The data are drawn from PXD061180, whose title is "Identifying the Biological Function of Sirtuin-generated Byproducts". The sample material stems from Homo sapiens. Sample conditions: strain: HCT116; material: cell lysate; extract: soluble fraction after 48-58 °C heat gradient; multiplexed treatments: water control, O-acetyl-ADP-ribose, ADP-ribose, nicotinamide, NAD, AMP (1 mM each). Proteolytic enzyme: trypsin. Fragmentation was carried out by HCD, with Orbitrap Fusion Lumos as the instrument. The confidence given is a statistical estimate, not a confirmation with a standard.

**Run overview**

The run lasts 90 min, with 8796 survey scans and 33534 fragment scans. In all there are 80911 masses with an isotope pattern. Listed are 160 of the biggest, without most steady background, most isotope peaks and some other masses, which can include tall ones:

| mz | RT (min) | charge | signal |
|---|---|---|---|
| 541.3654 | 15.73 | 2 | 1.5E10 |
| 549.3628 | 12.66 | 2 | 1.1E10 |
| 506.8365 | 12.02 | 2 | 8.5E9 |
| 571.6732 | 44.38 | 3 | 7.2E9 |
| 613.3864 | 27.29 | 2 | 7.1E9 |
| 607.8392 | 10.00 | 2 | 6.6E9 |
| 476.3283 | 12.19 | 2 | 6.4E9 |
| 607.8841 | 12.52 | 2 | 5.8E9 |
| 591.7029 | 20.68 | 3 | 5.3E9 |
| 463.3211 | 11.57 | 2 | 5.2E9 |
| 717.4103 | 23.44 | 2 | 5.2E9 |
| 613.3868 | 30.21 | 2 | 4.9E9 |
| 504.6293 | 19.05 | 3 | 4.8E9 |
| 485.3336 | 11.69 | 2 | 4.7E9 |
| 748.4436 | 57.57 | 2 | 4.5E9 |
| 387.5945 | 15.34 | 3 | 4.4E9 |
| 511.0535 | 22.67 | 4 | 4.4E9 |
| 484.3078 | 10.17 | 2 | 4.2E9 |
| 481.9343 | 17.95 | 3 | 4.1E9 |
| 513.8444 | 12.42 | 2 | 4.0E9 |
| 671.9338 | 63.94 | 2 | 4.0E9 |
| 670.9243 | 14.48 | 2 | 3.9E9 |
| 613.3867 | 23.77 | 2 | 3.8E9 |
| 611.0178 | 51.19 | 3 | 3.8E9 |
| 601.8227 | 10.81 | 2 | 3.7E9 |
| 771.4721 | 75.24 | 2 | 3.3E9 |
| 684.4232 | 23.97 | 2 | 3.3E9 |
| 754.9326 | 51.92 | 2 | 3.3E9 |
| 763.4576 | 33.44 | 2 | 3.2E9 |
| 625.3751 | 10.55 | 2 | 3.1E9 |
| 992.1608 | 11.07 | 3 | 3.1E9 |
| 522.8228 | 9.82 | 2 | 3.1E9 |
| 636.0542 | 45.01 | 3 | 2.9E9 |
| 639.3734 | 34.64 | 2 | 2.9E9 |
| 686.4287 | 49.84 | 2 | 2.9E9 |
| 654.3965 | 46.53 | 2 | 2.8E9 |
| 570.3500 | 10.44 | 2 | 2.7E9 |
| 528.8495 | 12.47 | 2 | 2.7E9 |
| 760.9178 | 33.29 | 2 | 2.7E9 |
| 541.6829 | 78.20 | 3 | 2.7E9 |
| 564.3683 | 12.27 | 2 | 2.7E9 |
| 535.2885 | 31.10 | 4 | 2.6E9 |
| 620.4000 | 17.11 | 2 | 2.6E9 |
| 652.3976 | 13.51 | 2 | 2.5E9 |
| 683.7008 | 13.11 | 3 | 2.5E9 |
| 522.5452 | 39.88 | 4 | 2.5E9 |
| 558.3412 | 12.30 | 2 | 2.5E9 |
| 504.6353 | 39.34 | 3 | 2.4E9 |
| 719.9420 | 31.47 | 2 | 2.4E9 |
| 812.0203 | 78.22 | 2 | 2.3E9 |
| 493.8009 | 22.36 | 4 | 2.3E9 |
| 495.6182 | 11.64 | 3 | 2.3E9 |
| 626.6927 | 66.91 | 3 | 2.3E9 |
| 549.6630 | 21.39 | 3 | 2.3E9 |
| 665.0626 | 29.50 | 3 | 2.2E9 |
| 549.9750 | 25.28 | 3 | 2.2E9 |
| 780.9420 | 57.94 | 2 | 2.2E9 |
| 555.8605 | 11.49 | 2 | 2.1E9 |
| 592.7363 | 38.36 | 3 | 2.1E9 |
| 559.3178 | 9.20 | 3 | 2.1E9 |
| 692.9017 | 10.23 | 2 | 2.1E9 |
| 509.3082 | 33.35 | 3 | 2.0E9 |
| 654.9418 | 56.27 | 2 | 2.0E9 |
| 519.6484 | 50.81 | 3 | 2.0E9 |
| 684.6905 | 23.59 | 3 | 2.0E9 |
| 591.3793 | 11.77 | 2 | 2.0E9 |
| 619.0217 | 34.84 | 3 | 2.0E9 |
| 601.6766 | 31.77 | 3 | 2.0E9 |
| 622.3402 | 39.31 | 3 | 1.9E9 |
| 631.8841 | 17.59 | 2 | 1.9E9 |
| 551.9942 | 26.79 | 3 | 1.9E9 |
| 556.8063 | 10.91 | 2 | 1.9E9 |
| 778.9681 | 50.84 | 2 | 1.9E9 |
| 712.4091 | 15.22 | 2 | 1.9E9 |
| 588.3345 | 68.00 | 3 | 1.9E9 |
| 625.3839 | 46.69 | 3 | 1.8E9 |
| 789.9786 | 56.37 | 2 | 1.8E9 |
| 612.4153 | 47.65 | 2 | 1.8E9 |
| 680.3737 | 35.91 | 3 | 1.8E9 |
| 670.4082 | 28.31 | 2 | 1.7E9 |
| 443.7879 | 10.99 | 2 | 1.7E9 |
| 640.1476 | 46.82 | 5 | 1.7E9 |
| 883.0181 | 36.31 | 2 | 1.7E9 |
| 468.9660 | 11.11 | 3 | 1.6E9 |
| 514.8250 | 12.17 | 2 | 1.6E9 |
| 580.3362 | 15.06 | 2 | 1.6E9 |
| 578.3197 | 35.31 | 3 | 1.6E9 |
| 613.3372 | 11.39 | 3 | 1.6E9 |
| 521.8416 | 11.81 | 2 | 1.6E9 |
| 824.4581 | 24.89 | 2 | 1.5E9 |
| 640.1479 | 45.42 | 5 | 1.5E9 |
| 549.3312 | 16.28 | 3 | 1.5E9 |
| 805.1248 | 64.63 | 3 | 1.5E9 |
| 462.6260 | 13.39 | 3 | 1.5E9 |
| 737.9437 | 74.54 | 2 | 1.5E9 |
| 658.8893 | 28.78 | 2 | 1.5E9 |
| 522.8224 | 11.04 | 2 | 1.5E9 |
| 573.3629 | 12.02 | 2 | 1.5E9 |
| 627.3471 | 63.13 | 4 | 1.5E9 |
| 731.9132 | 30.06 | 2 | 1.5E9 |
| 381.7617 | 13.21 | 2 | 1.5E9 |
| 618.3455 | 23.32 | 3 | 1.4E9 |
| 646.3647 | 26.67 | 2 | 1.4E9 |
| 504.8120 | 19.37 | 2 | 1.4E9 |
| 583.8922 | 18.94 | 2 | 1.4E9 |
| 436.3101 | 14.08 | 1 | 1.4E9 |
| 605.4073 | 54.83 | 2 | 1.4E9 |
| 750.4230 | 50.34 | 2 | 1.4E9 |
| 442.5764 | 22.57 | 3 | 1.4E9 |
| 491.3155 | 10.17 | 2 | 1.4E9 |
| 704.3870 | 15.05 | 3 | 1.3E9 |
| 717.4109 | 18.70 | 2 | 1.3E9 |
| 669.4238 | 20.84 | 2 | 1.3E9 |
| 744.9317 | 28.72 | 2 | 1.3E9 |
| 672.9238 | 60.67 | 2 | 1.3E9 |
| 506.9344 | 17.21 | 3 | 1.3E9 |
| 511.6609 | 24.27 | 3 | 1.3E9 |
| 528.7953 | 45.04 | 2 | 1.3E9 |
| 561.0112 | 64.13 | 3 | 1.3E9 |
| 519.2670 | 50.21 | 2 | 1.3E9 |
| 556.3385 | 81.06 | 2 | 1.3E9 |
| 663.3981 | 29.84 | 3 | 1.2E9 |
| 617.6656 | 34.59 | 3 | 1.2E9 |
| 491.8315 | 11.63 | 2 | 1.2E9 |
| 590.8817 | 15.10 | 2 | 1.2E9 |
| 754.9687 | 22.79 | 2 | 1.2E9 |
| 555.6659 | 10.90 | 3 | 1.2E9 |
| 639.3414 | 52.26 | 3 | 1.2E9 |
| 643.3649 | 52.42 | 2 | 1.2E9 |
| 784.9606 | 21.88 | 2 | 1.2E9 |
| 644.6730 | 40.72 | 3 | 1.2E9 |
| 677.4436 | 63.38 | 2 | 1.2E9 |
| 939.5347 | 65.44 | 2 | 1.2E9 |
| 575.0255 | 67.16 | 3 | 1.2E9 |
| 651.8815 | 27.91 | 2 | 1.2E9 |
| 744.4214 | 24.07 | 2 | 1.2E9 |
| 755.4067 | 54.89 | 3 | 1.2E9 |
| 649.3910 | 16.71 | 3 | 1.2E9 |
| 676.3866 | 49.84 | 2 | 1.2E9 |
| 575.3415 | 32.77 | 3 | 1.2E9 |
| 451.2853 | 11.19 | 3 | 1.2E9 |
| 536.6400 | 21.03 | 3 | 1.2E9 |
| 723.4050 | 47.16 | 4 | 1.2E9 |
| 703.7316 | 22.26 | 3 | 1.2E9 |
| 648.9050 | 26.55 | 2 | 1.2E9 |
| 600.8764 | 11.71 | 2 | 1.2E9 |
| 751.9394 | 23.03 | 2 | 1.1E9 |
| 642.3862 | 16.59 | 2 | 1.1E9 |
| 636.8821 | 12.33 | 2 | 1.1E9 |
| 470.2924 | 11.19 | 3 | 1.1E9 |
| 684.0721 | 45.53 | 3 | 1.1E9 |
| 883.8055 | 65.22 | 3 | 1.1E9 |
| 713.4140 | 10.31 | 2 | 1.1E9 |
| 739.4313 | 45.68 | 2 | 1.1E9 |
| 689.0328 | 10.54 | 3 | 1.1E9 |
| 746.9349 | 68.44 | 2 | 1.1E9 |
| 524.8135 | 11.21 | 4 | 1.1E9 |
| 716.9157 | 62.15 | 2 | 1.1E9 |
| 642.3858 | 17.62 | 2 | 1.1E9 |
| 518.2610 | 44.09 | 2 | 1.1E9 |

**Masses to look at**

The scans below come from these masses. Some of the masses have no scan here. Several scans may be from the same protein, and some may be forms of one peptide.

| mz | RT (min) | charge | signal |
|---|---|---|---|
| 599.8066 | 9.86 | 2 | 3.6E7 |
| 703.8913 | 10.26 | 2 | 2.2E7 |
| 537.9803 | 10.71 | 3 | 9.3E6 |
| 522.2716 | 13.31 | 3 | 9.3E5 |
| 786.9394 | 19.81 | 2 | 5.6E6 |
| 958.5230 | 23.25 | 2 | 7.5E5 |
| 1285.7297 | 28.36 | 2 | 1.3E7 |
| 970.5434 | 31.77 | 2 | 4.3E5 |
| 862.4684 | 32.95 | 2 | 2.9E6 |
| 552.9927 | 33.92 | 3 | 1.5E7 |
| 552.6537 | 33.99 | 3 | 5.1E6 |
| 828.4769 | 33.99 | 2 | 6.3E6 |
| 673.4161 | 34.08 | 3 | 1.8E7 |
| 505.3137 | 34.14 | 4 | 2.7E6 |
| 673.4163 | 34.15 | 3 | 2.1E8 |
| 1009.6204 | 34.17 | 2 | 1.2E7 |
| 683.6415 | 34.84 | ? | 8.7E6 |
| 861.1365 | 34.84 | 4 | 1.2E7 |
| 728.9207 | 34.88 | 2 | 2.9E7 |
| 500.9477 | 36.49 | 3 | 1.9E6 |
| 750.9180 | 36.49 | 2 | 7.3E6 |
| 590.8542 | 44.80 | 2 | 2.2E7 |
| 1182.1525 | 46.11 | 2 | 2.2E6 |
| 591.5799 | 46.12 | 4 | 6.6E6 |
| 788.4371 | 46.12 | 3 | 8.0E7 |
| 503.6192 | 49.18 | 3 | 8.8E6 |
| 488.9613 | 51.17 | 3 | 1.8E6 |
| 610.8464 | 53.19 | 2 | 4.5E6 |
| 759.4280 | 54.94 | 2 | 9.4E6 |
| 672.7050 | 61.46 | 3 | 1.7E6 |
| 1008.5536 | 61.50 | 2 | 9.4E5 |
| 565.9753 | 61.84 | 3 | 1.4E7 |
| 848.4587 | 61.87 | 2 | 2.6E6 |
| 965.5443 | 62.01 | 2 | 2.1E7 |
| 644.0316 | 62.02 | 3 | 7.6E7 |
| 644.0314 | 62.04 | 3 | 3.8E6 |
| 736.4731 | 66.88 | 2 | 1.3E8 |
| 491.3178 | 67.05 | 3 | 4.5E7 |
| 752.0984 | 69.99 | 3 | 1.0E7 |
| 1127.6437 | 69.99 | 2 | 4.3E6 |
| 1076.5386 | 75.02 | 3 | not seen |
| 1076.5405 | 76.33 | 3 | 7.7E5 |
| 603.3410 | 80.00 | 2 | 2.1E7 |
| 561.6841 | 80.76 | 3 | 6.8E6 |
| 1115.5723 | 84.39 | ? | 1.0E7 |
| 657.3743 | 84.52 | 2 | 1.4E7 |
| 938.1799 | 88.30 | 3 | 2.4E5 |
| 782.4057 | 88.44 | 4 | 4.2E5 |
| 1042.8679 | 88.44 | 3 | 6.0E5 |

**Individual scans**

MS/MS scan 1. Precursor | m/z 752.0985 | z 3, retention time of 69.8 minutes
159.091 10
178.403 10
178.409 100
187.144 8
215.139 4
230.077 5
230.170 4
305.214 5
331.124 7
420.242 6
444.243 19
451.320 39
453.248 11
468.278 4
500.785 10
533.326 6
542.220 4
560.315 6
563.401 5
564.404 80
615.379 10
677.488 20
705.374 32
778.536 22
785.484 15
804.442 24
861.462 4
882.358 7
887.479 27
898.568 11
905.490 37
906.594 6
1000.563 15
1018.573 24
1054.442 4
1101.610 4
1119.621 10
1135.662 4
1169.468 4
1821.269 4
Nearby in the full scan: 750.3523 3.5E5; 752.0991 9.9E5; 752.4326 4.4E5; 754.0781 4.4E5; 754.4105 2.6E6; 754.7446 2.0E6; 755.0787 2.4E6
First choice: (+304.21)-DIGDVTITNDGATILK(+304.21)
Chance of being right: 99%
Identified fragments:
mz,ion
187.144,internal TI-28
215.139,internal TI
230.077,internal ND
305.214,whole tag
331.124,internal TND
420.242,b1
451.320,y1
533.326,b2
564.404,y2
677.488,y3
705.374,b4
778.536,y4
804.442,b5
887.479,b6-18
905.490,b6
906.594,y6
1000.563,b7-18
1018.573,b7
1101.610,b8-18
1119.621,b8
1135.662,y8

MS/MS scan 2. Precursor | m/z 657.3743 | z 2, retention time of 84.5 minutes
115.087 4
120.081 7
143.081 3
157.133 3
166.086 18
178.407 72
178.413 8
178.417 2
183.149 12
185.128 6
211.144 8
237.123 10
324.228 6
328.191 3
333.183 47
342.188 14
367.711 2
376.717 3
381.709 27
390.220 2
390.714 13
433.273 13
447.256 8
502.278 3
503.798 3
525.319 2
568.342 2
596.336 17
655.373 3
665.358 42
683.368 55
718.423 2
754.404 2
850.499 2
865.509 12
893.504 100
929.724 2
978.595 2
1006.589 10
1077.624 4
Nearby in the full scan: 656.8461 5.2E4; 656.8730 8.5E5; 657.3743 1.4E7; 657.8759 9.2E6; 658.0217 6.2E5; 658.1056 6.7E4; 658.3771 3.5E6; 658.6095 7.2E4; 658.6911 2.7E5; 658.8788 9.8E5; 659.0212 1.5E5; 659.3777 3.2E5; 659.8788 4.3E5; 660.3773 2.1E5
First choice: (+304.21)-QYSPLLAAF
Chance of being right: 99%
Identified fragments:
mz,ion
115.087,internal AA-28
120.081,imm. F
143.081,internal AA
157.133,internal LA-28
166.086,y1
183.149,internal PL-28
185.128,internal LA
211.144,internal PL
237.123,y2
324.228,internal PLL
433.273,b1
568.342,a2
596.336,b2
655.373,a3
665.358,b3-18
683.368,b3
865.509,a5
893.504,b5
978.595,a6
1006.589,b6
1077.624,b7

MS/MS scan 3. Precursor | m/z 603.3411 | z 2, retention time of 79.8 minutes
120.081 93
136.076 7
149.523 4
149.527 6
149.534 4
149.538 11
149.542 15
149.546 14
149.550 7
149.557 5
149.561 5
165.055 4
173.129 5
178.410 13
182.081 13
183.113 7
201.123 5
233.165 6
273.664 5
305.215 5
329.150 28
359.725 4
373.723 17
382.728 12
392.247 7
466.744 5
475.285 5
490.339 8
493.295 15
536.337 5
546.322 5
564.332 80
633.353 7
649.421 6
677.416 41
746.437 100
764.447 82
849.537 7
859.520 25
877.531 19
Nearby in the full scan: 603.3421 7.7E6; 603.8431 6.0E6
First choice: (+304.21)-STAISLFY
Chance of being right: 99%
Identified fragments:
mz,ion
120.081,imm. F
136.076,imm. Y
173.129,internal IS-28
182.081,y1
183.113,internal IS-18
201.123,internal IS
305.215,whole tag
329.150,y2
392.247,b1
475.285,b2-18
493.295,b2
536.337,a3
546.322,b3-18
564.332,b3
649.421,a4
677.416,b4
746.437,b5-18
764.447,b5
849.537,a6
859.520,b6-18
877.531,b6

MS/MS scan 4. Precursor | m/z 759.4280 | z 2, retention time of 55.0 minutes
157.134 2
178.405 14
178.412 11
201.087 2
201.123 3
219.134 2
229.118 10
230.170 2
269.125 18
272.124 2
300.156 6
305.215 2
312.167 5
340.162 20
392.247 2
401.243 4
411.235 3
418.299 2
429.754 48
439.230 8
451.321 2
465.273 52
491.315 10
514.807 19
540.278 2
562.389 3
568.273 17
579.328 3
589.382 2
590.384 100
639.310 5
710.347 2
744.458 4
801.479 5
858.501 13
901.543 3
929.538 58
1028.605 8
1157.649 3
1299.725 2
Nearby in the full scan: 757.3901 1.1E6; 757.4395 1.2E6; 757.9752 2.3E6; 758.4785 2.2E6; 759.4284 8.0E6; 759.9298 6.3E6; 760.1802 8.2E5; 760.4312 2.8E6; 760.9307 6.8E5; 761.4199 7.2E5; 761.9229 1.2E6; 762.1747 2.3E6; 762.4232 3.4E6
First choice: (+304.21)-SVVPGGGAVEAALS
Chance of being right: 99%
Identified fragments:
mz,ion
201.087,internal EA
201.123,y2-18
219.134,y2
229.118,internal VE
269.125,internal PGGG
272.124,internal EAA
300.156,internal AVE
305.215,whole tag
340.162,internal PGGGA
392.247,b1
439.230,internal PGGGAV
491.315,b2
562.389,a3
590.384,b3
744.458,b5
801.479,b6
858.501,b7
901.543,a8
929.538,b8
1028.605,b9
1157.649,b10
1299.725,b12

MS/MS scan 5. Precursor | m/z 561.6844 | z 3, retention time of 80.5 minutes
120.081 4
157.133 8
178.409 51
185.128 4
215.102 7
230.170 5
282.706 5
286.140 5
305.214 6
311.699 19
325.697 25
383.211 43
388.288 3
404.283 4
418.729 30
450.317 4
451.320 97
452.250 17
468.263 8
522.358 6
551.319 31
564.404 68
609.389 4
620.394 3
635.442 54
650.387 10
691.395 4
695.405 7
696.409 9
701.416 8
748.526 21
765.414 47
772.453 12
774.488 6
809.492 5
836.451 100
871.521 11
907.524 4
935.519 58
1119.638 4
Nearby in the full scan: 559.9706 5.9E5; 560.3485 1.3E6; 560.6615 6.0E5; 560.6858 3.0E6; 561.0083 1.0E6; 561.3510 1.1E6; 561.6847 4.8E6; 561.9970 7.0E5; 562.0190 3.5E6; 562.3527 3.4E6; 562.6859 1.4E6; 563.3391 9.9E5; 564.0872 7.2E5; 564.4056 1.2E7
First choice: (+304.21)-M(+15.99)VVDAVLAIK(+304.21)
Chance of being right: 99%
Identified fragments:
mz,ion
157.133,internal LA-28
185.128,internal LA
215.102,internal VD
282.706,y2(2+)
286.140,internal VDA
305.214,whole tag
451.320,y1
452.250,b1
551.319,b2
564.404,y2
635.442,y3
650.387,b3
701.416,b4-64
748.526,y4
765.414,b4
772.453,b5-64
836.451,b5
871.521,b6-64
907.524,a6
935.519,b6
1119.638,b8

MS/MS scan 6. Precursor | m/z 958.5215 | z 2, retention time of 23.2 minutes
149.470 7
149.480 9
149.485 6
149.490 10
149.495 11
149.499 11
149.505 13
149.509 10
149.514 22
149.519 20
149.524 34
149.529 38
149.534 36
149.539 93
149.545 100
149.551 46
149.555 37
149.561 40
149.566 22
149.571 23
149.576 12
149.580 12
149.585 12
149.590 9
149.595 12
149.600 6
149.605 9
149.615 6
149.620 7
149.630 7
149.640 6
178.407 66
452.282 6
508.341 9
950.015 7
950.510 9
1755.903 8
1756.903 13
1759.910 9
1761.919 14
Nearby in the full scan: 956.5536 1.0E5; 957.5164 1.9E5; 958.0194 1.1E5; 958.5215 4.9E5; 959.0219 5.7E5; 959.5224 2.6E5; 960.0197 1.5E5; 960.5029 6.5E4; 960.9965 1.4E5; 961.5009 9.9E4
First choice: (+304.21)-FQASQGENLEGK(+304.21)
Chance of being right: 60%
Identified fragments:
mz,ion
452.282,b1
508.341,y2
950.015,prec-17(2+)
950.510,prec-17(2+)+i

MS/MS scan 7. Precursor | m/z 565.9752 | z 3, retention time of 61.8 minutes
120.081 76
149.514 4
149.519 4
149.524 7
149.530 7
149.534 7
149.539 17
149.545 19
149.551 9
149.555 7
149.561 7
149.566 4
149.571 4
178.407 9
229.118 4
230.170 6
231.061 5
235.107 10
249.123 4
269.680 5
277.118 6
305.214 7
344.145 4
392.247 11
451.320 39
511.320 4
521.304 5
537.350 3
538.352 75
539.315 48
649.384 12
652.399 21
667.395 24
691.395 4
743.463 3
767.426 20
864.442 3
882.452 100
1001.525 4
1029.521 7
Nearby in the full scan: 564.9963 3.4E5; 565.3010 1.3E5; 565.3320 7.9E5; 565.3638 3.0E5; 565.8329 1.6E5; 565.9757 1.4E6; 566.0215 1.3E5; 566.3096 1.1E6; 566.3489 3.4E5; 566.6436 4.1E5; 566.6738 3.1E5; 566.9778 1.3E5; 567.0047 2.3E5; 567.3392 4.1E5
First choice: (+304.21)-SFLDDFESK(+304.21)
Chance of being right: 99%
Identified fragments:
mz,ion
120.081,imm. F
229.118,internal LD
231.061,internal DD
249.123,internal FE-28
269.680,y2(2+)
277.118,internal FE
305.214,whole tag
344.145,internal LDD
392.247,b1
451.320,y1
511.320,a2
521.304,b2-18
538.352,y2
539.315,b2
649.384,y3-18
652.399,b3
667.395,y3
767.426,b4
864.442,b5-18
882.452,b5
1001.525,a6
1029.521,b6

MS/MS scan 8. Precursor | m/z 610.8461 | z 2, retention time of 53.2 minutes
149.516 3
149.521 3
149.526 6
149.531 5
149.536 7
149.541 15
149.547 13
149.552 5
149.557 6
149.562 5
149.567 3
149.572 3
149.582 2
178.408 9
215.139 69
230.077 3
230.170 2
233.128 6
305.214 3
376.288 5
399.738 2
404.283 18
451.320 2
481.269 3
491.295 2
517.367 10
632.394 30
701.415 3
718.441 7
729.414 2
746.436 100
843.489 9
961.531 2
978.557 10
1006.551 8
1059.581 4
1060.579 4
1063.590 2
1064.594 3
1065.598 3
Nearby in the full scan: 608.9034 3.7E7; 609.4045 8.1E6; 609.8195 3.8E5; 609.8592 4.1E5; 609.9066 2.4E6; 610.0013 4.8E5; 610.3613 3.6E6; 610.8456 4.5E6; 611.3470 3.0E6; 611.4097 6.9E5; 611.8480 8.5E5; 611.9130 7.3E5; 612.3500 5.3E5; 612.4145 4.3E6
First choice: (+304.21)-VLDNPYPV
Chance of being right: 99%
Identified fragments:
mz,ion
215.139,y2
230.077,internal DN
305.214,whole tag
376.288,a1
404.283,b1
517.367,b2
632.394,b3
718.441,a4
729.414,b4-17
746.436,b4
843.489,b5
978.557,a6
1006.551,b6

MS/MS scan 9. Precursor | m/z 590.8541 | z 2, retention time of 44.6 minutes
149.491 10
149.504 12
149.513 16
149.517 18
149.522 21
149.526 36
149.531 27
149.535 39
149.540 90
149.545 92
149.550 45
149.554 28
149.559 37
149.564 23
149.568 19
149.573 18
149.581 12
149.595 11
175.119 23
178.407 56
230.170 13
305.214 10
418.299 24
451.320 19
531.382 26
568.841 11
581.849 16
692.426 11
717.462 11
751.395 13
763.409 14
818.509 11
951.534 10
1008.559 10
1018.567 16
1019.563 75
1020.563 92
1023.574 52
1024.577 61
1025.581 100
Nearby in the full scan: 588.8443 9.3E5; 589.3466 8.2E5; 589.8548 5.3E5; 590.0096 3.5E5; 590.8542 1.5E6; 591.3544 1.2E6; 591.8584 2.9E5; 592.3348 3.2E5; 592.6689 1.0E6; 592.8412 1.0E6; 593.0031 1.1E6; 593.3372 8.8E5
First choice: (+304.21)-LLWTTSR
Chance of being right: 90%
Identified fragments:
mz,ion
175.119,y1
305.214,whole tag
418.299,b1
531.382,b2
581.849,prec-18(2+)
717.462,b3
763.409,y6
818.509,b4

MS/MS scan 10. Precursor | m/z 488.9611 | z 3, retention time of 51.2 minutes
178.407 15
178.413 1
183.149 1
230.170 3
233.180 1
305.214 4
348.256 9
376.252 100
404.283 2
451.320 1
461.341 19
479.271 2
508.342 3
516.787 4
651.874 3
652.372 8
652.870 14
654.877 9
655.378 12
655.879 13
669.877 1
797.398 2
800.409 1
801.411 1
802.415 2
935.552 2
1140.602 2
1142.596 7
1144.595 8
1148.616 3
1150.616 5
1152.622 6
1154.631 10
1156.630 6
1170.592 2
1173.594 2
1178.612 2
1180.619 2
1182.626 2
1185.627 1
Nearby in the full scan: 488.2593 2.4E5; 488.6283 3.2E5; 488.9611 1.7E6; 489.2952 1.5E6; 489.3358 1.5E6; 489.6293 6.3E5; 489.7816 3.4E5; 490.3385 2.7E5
First choice: not identified

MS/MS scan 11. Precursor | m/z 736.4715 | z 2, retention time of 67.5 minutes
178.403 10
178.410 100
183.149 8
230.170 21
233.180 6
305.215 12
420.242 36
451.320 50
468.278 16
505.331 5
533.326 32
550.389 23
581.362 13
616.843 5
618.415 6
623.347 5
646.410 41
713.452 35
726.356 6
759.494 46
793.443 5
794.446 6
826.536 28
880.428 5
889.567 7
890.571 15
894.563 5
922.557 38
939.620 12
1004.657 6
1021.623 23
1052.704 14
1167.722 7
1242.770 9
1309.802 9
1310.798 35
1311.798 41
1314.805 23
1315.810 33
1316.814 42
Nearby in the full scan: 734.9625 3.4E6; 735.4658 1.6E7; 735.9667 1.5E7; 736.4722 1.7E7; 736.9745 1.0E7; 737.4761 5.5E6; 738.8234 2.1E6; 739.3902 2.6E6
First choice: (+304.21)-DIILYVK(+304.21)
Chance of being right: 99%
Identified fragments:
mz,ion
305.215,whole tag
420.242,b1
451.320,y1
505.331,a2
533.326,b2
550.389,y2
618.415,a3
646.410,b3
713.452,y3
759.494,b4
826.536,y4
894.563,a5
922.557,b5
939.620,y5
1021.623,b6
1052.704,y6

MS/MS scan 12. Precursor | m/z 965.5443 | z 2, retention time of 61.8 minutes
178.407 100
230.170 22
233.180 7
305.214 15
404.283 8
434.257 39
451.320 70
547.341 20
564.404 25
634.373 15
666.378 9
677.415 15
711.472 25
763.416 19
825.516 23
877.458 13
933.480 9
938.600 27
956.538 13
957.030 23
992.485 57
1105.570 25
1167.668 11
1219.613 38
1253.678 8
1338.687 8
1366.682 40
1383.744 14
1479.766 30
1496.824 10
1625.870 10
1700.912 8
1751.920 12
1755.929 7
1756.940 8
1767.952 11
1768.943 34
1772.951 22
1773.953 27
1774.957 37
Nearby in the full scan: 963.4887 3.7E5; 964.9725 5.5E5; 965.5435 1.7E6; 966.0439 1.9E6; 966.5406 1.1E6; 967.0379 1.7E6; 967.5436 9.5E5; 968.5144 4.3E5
First choice: (+304.21)-ELSENDLNFIK(+304.21)
Chance of being right: 99%
Identified fragments:
mz,ion
305.214,whole tag
434.257,b1
451.320,y1
547.341,b2
564.404,y2
634.373,b3
711.472,y3
763.416,b4
825.516,y4
877.458,b5
938.600,y5
956.538,prec-18(2+)
957.030,prec-17(2+)
992.485,b6
1105.570,b7
1167.668,y7
1219.613,b8
1338.687,a9
1366.682,b9
1383.744,y9
1479.766,b10
1496.824,y10

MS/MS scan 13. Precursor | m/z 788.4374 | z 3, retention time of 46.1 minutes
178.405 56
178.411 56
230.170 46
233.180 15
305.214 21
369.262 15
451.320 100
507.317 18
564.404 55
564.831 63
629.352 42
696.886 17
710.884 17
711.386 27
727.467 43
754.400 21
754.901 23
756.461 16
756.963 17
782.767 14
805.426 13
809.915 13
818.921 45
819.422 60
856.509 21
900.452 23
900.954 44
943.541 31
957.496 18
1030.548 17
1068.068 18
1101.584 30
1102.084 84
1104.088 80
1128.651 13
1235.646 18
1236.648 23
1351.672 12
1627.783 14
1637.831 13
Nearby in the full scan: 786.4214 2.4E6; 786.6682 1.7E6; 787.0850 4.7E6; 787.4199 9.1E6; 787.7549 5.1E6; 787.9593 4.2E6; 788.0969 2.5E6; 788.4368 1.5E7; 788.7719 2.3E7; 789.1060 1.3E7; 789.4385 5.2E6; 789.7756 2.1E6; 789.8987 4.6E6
First choice: (+304.21)-K(+304.21)FEDEYSEYLK(+304.21)
Chance of being right: 99%
Identified fragments:
mz,ion
305.214,whole tag
369.262,b1(2+)
451.320,y1
507.317,b3(2+)
564.404,y2
564.831,b4(2+)
629.352,b5(2+)
710.884,b6(2+)
711.386,b6(2+)+i
727.467,y3
754.400,b7(2+)
754.901,b7(2+)+i
782.767,prec-17(3+)
809.915,b8-18(2+)
818.921,b8(2+)
819.422,b8(2+)+i
856.509,y4
900.452,b9(2+)
900.954,b9(2+)+i
943.541,y5
1128.651,b4
1235.646,y7
1236.648,y7+i

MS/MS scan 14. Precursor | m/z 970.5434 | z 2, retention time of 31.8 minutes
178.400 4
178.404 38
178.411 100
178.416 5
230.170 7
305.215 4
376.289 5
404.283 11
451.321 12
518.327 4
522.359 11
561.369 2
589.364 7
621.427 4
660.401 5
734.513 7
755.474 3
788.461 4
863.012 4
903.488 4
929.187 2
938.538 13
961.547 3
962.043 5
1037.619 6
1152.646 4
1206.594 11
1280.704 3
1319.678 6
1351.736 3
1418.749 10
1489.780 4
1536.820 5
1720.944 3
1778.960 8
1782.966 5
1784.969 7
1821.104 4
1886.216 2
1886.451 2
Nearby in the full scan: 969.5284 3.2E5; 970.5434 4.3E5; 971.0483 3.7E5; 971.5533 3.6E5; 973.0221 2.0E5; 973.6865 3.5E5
First choice: (+304.21)-VNAAQDSTDLVAK(+304.21)
Chance of being right: 90%
Identified fragments:
mz,ion
305.215,whole tag
376.289,a1
404.283,b1
451.321,y1
518.327,b2
522.359,y2
561.369,a3
589.364,b3
621.427,y3
660.401,b4
734.513,y4
788.461,b5
903.488,b6
961.547,prec-18(2+)
962.043,prec-17(2+)
1037.619,y7
1152.646,y8
1206.594,b9
1280.704,y9
1319.678,b10
1351.736,y10
1418.749,b11
1489.780,b12
1536.820,y12

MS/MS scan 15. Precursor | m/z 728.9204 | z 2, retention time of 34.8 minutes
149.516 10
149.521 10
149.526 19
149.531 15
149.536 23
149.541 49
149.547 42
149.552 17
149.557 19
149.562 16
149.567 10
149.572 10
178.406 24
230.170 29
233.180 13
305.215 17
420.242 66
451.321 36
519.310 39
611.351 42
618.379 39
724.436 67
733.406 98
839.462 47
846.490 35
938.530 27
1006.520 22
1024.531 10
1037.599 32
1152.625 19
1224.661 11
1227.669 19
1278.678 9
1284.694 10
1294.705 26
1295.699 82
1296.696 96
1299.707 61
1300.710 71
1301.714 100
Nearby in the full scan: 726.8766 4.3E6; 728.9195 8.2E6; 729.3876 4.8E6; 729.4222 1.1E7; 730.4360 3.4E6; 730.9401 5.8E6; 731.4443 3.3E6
First choice: (+304.21)-DVVDLC(+57.02)K(+304.21)
Chance of being right: 99%
Identified fragments:
mz,ion
305.215,whole tag
420.242,b1
451.321,y1
519.310,b2
611.351,y2
618.379,b3
724.436,y3
733.406,b4
839.462,y4
846.490,b5
938.530,y5
1006.520,b6
1037.599,y6

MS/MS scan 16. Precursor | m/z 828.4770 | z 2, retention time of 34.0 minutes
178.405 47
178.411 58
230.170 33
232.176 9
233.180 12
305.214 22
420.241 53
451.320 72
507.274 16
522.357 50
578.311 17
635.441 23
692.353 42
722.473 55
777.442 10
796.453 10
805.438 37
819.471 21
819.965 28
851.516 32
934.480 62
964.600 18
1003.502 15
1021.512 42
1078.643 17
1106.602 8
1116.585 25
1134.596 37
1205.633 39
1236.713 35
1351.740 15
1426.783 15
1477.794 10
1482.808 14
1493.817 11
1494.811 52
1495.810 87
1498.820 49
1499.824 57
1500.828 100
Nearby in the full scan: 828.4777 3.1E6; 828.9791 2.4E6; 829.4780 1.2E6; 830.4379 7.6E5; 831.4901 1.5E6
First choice: (+304.21)-DSANLESLAK(+304.21)
Chance of being right: 99%
Identified fragments:
mz,ion
305.214,whole tag
420.241,b1
451.320,y1
507.274,b2
522.357,y2
578.311,b3
635.441,y3
692.353,b4
722.473,y4
777.442,a5
805.438,b5
819.471,prec-18(2+)
819.965,prec-17(2+)
851.516,y5
934.480,b6
964.600,y6
1003.502,b7-18
1021.512,b7
1078.643,y7
1106.602,a8
1116.585,b8-18
1134.596,b8
1205.633,b9
1236.713,y9

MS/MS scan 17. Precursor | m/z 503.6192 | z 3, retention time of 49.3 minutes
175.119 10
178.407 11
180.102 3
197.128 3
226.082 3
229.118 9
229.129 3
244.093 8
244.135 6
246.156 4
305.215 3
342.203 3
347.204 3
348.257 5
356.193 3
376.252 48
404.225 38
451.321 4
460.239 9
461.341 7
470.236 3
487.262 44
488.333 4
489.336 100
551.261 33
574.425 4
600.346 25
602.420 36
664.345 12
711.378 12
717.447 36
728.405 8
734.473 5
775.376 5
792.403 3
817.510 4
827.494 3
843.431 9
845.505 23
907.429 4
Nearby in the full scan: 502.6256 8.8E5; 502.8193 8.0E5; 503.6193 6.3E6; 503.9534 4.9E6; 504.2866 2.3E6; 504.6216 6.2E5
First choice: (+304.21)-ALLDQLM(+15.99)GTAR
Chance of being right: 99%
Identified fragments:
mz,ion
175.119,y1
229.118,internal LD
229.129,y2-17
244.093,internal DQ
246.156,y2
305.215,whole tag
342.203,internal LLD
347.204,y3
348.257,a1
376.252,b1
404.225,y4
461.341,a2
487.262,y5-64
489.336,b2
551.261,y5
574.425,a3
600.346,y6-64
602.420,b3
664.345,y6
717.447,b4
728.405,y7-64
775.376,y7-17
792.403,y7
817.510,a5
827.494,b5-18
843.431,y8-64
845.505,b5
907.429,y8

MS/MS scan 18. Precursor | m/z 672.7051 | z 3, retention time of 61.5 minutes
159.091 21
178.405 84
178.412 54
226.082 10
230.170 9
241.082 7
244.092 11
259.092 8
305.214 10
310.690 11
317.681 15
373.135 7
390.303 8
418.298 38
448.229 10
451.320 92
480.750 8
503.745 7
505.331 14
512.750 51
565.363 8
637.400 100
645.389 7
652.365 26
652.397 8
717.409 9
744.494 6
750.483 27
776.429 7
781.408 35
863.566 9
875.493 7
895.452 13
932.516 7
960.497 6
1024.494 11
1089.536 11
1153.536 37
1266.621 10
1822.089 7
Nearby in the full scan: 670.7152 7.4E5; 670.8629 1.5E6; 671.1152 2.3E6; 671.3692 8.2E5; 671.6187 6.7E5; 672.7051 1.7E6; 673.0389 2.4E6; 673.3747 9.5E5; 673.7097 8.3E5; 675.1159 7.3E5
First choice: (+304.21)-LSM(+15.99)ENEELLWK(+304.21)
Chance of being right: 99%
Identified fragments:
mz,ion
159.091,imm. W
226.082,internal EN-18
241.082,internal EE-18
244.092,internal EN
259.092,internal EE
305.214,whole tag
310.690,y2-17(2+)
373.135,internal ENE
390.303,a1
418.298,b1
451.320,y1
505.331,b2
637.400,y2
652.365,b3
717.409,b4-64
750.483,y3
781.408,b4
863.566,y4
895.452,b5
960.497,b6-64
1024.494,b6
1089.536,b7-64
1153.536,b7
1266.621,b8

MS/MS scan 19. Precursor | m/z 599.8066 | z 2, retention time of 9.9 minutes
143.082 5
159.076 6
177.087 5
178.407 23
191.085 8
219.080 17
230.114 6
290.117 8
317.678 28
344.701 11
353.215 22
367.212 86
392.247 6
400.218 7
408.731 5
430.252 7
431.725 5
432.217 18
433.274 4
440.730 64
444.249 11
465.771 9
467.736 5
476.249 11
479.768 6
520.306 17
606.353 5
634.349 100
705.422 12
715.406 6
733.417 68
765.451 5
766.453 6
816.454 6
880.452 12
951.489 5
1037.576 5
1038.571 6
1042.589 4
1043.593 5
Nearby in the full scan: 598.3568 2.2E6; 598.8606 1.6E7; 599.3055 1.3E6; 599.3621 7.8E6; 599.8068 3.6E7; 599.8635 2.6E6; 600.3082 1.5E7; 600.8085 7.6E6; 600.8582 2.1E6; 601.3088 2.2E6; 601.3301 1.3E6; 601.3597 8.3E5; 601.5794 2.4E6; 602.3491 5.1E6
First choice: (+304.21)-SQNVM(+15.99)AAAS
Chance of being right: 99%
Identified fragments:
mz,ion
159.076,y2-18
177.087,y2
230.114,y3-18
290.117,internal M(+15.99)AA
392.247,b1
520.306,b2
606.353,a3
634.349,b3
705.422,a4
715.406,b4-18
733.417,b4
816.454,b5-64
880.452,b5
951.489,b6

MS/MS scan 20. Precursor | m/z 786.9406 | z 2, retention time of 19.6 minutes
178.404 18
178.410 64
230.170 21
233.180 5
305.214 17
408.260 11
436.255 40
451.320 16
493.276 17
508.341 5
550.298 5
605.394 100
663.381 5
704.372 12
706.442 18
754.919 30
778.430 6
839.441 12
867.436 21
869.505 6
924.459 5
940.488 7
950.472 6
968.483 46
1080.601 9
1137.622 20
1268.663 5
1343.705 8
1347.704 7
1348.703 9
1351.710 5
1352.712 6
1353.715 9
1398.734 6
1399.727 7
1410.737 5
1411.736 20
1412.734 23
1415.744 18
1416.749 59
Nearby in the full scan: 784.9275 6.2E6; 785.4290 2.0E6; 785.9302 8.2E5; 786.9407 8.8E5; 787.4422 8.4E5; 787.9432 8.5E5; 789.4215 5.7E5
First choice: (+304.21)-MGPNYTPGK(+304.21)
Chance of being right: 99%
Identified fragments:
mz,ion
305.214,whole tag
408.260,a1
436.255,b1
451.320,y1
493.276,b2
508.341,y2
605.394,y3
704.372,b4
706.442,y4
778.430,prec-17(2+)
839.441,a5
867.436,b5
869.505,y5
940.488,a6
950.472,b6-18
968.483,b6
1080.601,y7
1137.622,y8

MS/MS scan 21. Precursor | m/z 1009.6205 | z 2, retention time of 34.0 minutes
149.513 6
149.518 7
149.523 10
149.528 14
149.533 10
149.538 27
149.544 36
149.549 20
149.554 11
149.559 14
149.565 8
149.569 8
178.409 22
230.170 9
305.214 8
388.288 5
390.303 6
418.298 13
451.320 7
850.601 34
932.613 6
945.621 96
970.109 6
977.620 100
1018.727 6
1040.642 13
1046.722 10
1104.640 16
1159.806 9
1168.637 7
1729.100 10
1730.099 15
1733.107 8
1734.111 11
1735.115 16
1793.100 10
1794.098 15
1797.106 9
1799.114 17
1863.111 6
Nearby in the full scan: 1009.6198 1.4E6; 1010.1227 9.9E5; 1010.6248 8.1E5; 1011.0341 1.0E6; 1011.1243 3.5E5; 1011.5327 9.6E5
First choice: (+304.21)-IK(+304.21)PVLM(+15.99)M(+15.99)NK(+304.21)
Chance of being right: 90%
Identified fragments:
mz,ion
305.214,whole tag
390.303,a1
418.298,b1
451.320,y1
850.601,b2
977.620,prec-64(2+)
1018.727,a4
1046.722,b4
1104.640,y7-64
1159.806,b5
1168.637,y7

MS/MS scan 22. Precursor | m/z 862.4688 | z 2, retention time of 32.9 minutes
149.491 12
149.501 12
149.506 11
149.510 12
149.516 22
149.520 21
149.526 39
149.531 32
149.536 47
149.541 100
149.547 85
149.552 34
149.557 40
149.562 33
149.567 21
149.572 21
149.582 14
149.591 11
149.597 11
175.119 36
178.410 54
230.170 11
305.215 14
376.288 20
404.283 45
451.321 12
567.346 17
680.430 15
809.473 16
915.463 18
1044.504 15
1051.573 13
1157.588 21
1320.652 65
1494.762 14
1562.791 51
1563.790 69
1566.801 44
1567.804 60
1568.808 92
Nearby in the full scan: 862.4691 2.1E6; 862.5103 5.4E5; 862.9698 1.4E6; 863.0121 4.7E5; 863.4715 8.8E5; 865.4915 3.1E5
First choice: (+304.21)-VYLEQNLAAQDR
Chance of being right: 99%
Identified fragments:
mz,ion
175.119,y1
305.215,whole tag
376.288,a1
404.283,b1
567.346,b2
680.430,b3
809.473,b4
915.463,y8
1044.504,y9
1051.573,b6
1157.588,y10
1320.652,y11

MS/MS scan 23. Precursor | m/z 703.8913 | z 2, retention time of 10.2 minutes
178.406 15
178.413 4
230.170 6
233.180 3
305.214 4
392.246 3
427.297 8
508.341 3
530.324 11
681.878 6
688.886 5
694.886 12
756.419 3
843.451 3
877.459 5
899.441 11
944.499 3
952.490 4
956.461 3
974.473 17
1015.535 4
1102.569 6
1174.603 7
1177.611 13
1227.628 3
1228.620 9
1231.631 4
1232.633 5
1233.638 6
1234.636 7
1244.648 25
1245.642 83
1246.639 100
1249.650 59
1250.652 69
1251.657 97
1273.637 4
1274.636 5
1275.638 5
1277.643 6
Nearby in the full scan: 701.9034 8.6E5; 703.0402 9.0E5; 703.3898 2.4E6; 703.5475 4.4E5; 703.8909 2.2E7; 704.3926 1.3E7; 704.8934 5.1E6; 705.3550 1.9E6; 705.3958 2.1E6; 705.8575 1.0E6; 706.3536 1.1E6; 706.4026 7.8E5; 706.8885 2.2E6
First choice: (+304.21)-SATSPEGK(+304.21) with a sodium ion in place of a proton (+21.982 Da) (unlocalised)
Chance of being right: 40%
Identified fragments:
mz,ion
305.214,whole tag
392.246,b1
508.341,y2
694.886,prec-18(2+)
756.419,y4
843.451,y5
899.441,b6
944.499,y6
956.461,b7
1015.535,y7

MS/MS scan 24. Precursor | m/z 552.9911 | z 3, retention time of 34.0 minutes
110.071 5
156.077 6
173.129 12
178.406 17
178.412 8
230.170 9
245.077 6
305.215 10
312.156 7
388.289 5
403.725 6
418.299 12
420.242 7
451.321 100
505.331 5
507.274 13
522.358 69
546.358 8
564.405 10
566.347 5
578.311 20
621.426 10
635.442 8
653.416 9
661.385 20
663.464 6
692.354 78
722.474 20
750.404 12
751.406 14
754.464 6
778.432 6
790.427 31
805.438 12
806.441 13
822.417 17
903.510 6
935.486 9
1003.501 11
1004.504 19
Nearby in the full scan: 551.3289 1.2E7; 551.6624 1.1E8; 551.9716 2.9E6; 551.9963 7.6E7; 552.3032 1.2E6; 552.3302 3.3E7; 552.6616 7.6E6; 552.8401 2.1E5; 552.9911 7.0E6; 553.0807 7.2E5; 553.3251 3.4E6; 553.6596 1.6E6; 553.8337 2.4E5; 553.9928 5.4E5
First choice: (+304.21)-DSANLESLAK(+304.21) at M+1
Chance of being right: 90%
Identified fragments:
mz,ion
305.215,whole tag
420.242,b1
451.321,y1
505.331,y2-17
507.274,b2
522.358,y2
578.311,b3
635.442,y3
692.354,b4
722.474,y4
805.438,b5
806.441,b5+i
1003.501,b7-18
1004.504,b7-18+i

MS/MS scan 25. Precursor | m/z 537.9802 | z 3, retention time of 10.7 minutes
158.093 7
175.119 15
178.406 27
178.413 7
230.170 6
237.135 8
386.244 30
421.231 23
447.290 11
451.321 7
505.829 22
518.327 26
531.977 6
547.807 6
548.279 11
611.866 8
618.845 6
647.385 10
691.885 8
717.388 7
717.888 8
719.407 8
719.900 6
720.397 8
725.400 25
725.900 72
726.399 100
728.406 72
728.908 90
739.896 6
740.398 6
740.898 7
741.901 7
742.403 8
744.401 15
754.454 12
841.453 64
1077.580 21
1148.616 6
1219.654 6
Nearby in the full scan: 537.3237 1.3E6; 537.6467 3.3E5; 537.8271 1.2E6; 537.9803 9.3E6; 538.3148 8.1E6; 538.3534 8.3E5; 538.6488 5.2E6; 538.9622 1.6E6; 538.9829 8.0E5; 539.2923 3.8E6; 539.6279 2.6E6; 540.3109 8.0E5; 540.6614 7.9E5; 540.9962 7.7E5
First choice: (+304.21)-AAAPRPPVSAASGR
Chance of being right: 99%
Identified fragments:
mz,ion
158.093,y1-17
175.119,y1
386.244,b5(2+)
421.231,y9(2+)
447.290,b2
518.327,b3
531.977,prec-18(3+)
547.807,y11(2+)
548.279,y6
611.866,b10(2+)
618.845,y13(2+)
647.385,b11(2+)
719.407,b13(2+)
744.401,y8
754.454,b5-17
841.453,y9
1077.580,y11-17
1148.616,y12-17
1219.654,y13-17

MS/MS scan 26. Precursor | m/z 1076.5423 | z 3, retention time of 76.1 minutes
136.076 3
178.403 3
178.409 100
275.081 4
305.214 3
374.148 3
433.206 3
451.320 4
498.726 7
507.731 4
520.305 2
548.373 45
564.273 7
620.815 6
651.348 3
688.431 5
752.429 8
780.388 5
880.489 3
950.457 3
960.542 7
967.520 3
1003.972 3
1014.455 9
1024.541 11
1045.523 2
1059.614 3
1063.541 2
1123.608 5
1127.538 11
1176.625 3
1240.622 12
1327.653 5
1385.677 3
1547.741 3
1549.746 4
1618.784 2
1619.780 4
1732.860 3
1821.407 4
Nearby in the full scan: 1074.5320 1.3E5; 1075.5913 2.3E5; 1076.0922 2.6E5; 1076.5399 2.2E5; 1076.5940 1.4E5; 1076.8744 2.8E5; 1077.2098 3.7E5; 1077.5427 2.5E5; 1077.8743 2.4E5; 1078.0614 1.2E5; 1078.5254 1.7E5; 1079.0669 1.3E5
First choice: (+304.21)-SQMESM(+15.99)LISGYALNC(+57.02)VVGSQGM(+15.99)PK(+304.21)
Chance of being right: 99%
Identified fragments:
mz,ion
136.076,imm. Y
275.081,internal NC(+57.02)
305.214,whole tag
374.148,internal NC(+57.02)V
451.320,y1
520.305,b2
548.373,y2
651.348,b3
688.431,y4-64
752.429,y4
780.388,b4
880.489,y5
950.457,b6-64
960.542,y7-64
967.520,y6
1014.455,b6
1024.541,y7
1059.614,y8-64
1063.541,b7-64
1123.608,y8
1127.538,b7
1176.625,b8-64
1240.622,b8
1327.653,b9
1547.741,b11
1618.784,b12
1619.780,b12+i

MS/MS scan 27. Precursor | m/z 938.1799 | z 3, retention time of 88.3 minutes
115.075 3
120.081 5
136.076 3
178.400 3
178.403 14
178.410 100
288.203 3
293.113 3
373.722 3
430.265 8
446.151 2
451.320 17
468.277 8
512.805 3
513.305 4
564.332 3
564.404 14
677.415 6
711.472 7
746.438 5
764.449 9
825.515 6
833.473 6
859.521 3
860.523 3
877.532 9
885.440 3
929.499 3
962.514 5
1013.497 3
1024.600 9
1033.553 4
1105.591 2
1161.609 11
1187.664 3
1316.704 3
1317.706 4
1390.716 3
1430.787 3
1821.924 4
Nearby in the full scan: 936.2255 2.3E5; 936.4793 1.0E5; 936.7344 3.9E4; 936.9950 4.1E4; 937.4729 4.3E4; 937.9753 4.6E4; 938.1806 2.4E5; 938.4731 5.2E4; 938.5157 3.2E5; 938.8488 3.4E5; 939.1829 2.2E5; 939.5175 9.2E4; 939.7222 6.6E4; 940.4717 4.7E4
Relative to scan 12, this peptide measures about 882.44 Da heavier. Recurring here: that scan's y1, y2, y3 and y4. Moved by the same mass: that scan's b1 to 1316.704 (b9 here).
First choice: (+304.21)-STAISLFYELSENDLNFIK(+304.21)
Chance of being right: 99%
Identified fragments:
mz,ion
120.081,imm. F
136.076,imm. Y
446.151,internal SEND
451.320,y1
564.332,b3
564.404,y2
677.415,b4
711.472,y3
746.438,b5-18
764.449,b5
825.515,y4
859.521,b6-18
877.532,b6
1024.600,b7
1187.664,b8
1316.704,b9
1317.706,b9+i

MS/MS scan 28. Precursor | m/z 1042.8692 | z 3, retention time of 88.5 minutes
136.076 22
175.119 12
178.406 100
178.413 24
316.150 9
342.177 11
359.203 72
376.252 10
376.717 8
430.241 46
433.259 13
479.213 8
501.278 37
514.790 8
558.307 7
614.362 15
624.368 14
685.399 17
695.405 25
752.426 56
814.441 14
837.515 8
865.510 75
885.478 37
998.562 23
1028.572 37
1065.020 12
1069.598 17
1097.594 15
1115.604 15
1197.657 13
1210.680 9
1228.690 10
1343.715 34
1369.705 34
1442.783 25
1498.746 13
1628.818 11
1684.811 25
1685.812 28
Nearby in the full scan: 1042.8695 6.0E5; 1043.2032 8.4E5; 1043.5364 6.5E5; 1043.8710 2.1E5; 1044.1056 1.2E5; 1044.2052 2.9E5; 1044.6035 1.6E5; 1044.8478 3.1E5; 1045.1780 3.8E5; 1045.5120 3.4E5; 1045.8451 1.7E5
First choice: (+304.21)-ATFAGLYSLDVGEEGDQAIAEALAAPSR
Chance of being right: 99%
Identified fragments:
mz,ion
136.076,imm. Y
175.119,y1
316.150,internal SLD
342.177,y3-17
359.203,y3
376.252,b1
430.241,y4
479.213,internal YSLD
501.278,y5
614.362,y6
624.368,b3
685.399,y7
695.405,b4
752.426,b5
814.441,y8
837.515,a6
865.510,b6
885.478,y9
998.562,y10
1028.572,b7
1069.598,y11
1097.594,b8-18
1115.604,b8
1197.657,y12
1210.680,b9-18
1228.690,b9
1343.715,b10
1369.705,y14
1442.783,b11
1498.746,y15
1684.811,y17
1685.812,y17+i

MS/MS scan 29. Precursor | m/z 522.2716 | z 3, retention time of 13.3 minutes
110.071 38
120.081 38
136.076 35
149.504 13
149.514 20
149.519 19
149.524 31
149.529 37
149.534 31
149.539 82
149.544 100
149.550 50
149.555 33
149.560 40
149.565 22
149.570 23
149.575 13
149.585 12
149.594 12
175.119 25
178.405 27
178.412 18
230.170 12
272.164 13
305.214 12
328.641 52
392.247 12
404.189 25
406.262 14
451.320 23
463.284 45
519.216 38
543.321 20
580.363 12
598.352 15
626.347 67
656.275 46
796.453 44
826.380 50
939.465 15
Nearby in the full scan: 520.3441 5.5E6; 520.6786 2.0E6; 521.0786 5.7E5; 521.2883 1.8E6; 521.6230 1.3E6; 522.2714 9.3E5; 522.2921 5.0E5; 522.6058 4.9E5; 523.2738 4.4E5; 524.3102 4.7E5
First choice: (+304.21)-SAYLGLHDNDR
Chance of being right: 99%
Identified fragments:
mz,ion
110.071,imm. H
136.076,imm. Y
175.119,y1
305.214,whole tag
328.641,y5(2+)
392.247,b1
404.189,y3
463.284,b2
519.216,y4
598.352,a3
626.347,b3
656.275,y5
796.453,b5
826.380,y7
939.465,y8

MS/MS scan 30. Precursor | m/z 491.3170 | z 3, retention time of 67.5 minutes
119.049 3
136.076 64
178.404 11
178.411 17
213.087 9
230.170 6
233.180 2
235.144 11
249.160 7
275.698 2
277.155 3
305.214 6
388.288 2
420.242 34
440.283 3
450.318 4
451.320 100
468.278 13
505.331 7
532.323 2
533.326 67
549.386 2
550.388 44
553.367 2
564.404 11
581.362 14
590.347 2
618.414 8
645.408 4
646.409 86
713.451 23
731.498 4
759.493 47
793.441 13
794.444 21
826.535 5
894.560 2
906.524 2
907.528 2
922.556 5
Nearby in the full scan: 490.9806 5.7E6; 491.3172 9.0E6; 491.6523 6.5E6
The same neutral mass as scan 11, at another charge and at about the same time. Shared peaks include scan 11's b2, b3, b4, b5, y1, y2, y3 and y4.
First choice: (+304.21)-DIILYVK(+304.21)
Chance of being right: 99%
Identified fragments:
mz,ion
136.076,imm. Y
249.160,internal LY-28
275.698,y2(2+)
277.155,internal LY
305.214,whole tag
420.242,b1
451.320,y1
505.331,a2
533.326,b2
550.388,y2
618.414,a3
646.409,b3
713.451,y3
731.498,a4
759.493,b4
826.535,y4
894.560,a5
922.556,b5

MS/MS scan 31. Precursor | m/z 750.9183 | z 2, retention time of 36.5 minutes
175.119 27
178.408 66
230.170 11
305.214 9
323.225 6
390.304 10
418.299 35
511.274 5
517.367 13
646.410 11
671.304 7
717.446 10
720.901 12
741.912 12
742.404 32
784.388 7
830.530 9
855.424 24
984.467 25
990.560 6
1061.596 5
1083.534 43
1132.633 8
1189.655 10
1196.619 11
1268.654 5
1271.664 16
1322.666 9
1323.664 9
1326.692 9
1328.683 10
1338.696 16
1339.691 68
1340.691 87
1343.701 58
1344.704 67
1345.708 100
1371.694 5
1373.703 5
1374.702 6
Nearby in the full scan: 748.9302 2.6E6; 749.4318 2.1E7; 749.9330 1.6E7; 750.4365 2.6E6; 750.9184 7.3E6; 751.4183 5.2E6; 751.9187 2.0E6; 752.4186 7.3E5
First choice: (+304.21)-LVEALC(+57.02)AAGHR
Chance of being right: 99%
Identified fragments:
mz,ion
175.119,y1
305.214,whole tag
390.304,a1
418.299,b1
511.274,y5
517.367,b2
646.410,b3
671.304,y6
717.446,b4
741.912,prec-18(2+)
742.404,prec-17(2+)
784.388,y7
830.530,b5
855.424,y8
984.467,y9
990.560,b6
1061.596,b7
1083.534,y10
1132.633,b8
1189.655,b9

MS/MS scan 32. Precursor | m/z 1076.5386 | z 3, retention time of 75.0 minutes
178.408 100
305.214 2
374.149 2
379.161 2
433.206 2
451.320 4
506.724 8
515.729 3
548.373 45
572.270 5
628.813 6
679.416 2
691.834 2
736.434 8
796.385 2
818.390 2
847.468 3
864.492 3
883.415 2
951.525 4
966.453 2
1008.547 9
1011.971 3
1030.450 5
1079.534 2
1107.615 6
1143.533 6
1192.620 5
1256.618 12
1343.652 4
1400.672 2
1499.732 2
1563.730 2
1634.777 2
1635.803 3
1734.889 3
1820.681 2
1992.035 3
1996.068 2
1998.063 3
First choice: (+304.21)-SQM(+15.99)ESM(+15.99)LISGYALNC(+57.02)VVGSQGMPK(+304.21)
Chance of being right: 99%
Identified fragments:
mz,ion
305.214,whole tag
374.149,internal NC(+57.02)V
379.161,internal SGYA
451.320,y1
548.373,y2
679.416,y3
736.434,y4
796.385,b4
847.468,y5-17
864.492,y5
883.415,b5
951.525,y6
966.453,b6-64
1008.547,y7
1030.450,b6
1079.534,b7-64
1107.615,y8
1143.533,b7
1192.620,b8-64
1256.618,b8
1343.652,b9
1400.672,b10
1499.732,b11-64
1563.730,b11
1634.777,b12

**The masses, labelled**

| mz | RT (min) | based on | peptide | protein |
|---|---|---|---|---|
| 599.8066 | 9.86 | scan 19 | (+304.21)-SQNVM(+15.99)AAAS | TCP1 |
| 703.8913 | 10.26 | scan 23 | (+304.21)-SATSPEGK(+304.21) + a sodium ion in place of a proton (+21.982 Da) (site open) (only a guess) | EEF2, if the peptide is right |
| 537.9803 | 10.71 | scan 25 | (+304.21)-AAAPRPPVSAASGR | WIPF2 |
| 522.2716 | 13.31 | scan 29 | (+304.21)-SAYLGLHDNDR | LUC7L (or a close relative) |
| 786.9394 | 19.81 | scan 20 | (+304.21)-MGPNYTPGK(+304.21) | EEF2 |
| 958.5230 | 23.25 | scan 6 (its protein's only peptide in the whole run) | (+304.21)-FQASQGENLEGK(+304.21) (uncertain) | POGZ, if the peptide is right (rests on one peptide) |
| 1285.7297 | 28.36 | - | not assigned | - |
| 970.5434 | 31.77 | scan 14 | (+304.21)-VNAAQDSTDLVAK(+304.21) | TCP1 |
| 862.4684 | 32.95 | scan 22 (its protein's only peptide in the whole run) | (+304.21)-VYLEQNLAAQDR | PTPN23 (rests on one peptide) |
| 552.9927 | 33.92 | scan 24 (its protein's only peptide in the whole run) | (+304.21)-DSANLESLAK(+304.21) at M+1 | DUSP9 (rests on one peptide) |
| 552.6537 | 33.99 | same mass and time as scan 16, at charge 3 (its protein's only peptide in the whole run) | (+304.21)-DSANLESLAK(+304.21) | DUSP9 (rests on one peptide) |
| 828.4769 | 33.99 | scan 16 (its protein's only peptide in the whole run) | (+304.21)-DSANLESLAK(+304.21) | DUSP9 (rests on one peptide) |
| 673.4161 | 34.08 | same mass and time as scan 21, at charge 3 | (+304.21)-IK(+304.21)PVLM(+15.99)M(+15.99)NK(+304.21) | EEF2 |
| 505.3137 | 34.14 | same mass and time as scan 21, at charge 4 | (+304.21)-IK(+304.21)PVLM(+15.99)M(+15.99)NK(+304.21) | EEF2 |
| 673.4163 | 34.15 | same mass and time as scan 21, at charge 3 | (+304.21)-IK(+304.21)PVLM(+15.99)M(+15.99)NK(+304.21) | EEF2 |
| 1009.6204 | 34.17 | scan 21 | (+304.21)-IK(+304.21)PVLM(+15.99)M(+15.99)NK(+304.21) | EEF2 |
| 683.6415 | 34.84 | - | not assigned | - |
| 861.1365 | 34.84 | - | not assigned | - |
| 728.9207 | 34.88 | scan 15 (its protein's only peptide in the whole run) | (+304.21)-DVVDLC(+57.02)K(+304.21) | TP53BP2 (rests on one peptide) |
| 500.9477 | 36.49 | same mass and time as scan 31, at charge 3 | (+304.21)-LVEALC(+57.02)AAGHR | DTYMK |
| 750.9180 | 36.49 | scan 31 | (+304.21)-LVEALC(+57.02)AAGHR | DTYMK |
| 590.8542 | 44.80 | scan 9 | (+304.21)-LLWTTSR | CTNNB1 (or a close relative) |
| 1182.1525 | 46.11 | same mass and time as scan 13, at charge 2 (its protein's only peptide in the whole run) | (+304.21)-K(+304.21)FEDEYSEYLK(+304.21) | PPIL3 (rests on one peptide) |
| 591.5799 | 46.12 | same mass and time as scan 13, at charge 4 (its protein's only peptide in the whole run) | (+304.21)-K(+304.21)FEDEYSEYLK(+304.21) | PPIL3 (rests on one peptide) |
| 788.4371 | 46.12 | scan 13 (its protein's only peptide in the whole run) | (+304.21)-K(+304.21)FEDEYSEYLK(+304.21) | PPIL3 (rests on one peptide) |
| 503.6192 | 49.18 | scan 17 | (+304.21)-ALLDQLM(+15.99)GTAR | LUC7L |
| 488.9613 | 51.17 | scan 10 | not assigned | - |
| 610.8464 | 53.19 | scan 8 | (+304.21)-VLDNPYPV | GSS |
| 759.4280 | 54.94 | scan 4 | (+304.21)-SVVPGGGAVEAALS | TCP1 |
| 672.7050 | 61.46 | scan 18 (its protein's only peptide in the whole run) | (+304.21)-LSM(+15.99)ENEELLWK(+304.21) | MTUS1 (rests on one peptide) |
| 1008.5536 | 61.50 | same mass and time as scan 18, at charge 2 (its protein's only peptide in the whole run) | (+304.21)-LSM(+15.99)ENEELLWK(+304.21) | MTUS1 (rests on one peptide) |
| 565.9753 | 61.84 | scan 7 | (+304.21)-SFLDDFESK(+304.21) | WIPF2 |
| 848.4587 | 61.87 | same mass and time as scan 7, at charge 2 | (+304.21)-SFLDDFESK(+304.21) | WIPF2 |
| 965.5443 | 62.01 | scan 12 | (+304.21)-ELSENDLNFIK(+304.21) | EEF2 |
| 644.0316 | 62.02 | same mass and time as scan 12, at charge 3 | (+304.21)-ELSENDLNFIK(+304.21) | EEF2 |
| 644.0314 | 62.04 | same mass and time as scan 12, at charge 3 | (+304.21)-ELSENDLNFIK(+304.21) | EEF2 |
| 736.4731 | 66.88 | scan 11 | (+304.21)-DIILYVK(+304.21) | BZW1 |
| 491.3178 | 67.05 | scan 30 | (+304.21)-DIILYVK(+304.21) | BZW1 |
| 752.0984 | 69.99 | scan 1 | (+304.21)-DIGDVTITNDGATILK(+304.21) | TCP1 |
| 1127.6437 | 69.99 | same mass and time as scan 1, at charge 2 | (+304.21)-DIGDVTITNDGATILK(+304.21) | TCP1 |
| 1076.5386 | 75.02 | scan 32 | (+304.21)-SQM(+15.99)ESM(+15.99)LISGYALNC(+57.02)VVGSQGMPK(+304.21) | TCP1 |
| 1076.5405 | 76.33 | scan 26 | (+304.21)-SQMESM(+15.99)LISGYALNC(+57.02)VVGSQGM(+15.99)PK(+304.21) | TCP1 |
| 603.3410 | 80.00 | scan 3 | (+304.21)-STAISLFY | EEF2 |
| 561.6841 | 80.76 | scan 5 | (+304.21)-M(+15.99)VVDAVLAIK(+304.21) | TCP1 |
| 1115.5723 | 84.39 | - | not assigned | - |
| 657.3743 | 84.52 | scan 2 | (+304.21)-QYSPLLAAF | BZW1 |
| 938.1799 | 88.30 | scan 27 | (+304.21)-STAISLFYELSENDLNFIK(+304.21) | EEF2 |
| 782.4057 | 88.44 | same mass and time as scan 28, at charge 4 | (+304.21)-ATFAGLYSLDVGEEGDQAIAEALAAPSR | GSS |
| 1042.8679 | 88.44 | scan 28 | (+304.21)-ATFAGLYSLDVGEEGDQAIAEALAAPSR | GSS |

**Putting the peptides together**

- Scans 1, 4, 5, 14, 19, 26 and 32: 6 peptides of T-complex protein 1 subunit alpha (TCP1, P17987). These scans cover residues 19-27, 48-63, 171-180, 204-227, 407-420 and 454-466 of its 556 residues.
- Scans 2, 11 and 30: 2 peptides of eIF5-mimic protein 2 (BZW1, Q7L1Q6). These scans cover residues 273-279 and 323-331 of its 419 residues.
- Scans 3, 12, 20, 21 and 27: 5 peptides of Elongation factor 2 (EEF2, P13639). These scans cover residues 72-90, 151-159 and 430-438 of its 858 residues. Scan 23 may belong here too.
- Scans 7 and 25: 2 peptides of WAS/WASL-interacting protein family member 2 (WIPF2, Q8TF74). These scans cover residues 120-133 and 391-399 of its 440 residues.
- Scans 8 and 28: 2 peptides of Glutathione synthetase (GSS, P48637). These scans cover residues 333-360 and 467-474 of its 474 residues.
- Scans 17 and 29: 2 peptides of Putative RNA-binding protein Luc7-like 1 (LUC7L, Q9NQ29). These scans cover residues 9-19 and 194-204 of its 371 residues. 1 of the peptides could also come from a close relative.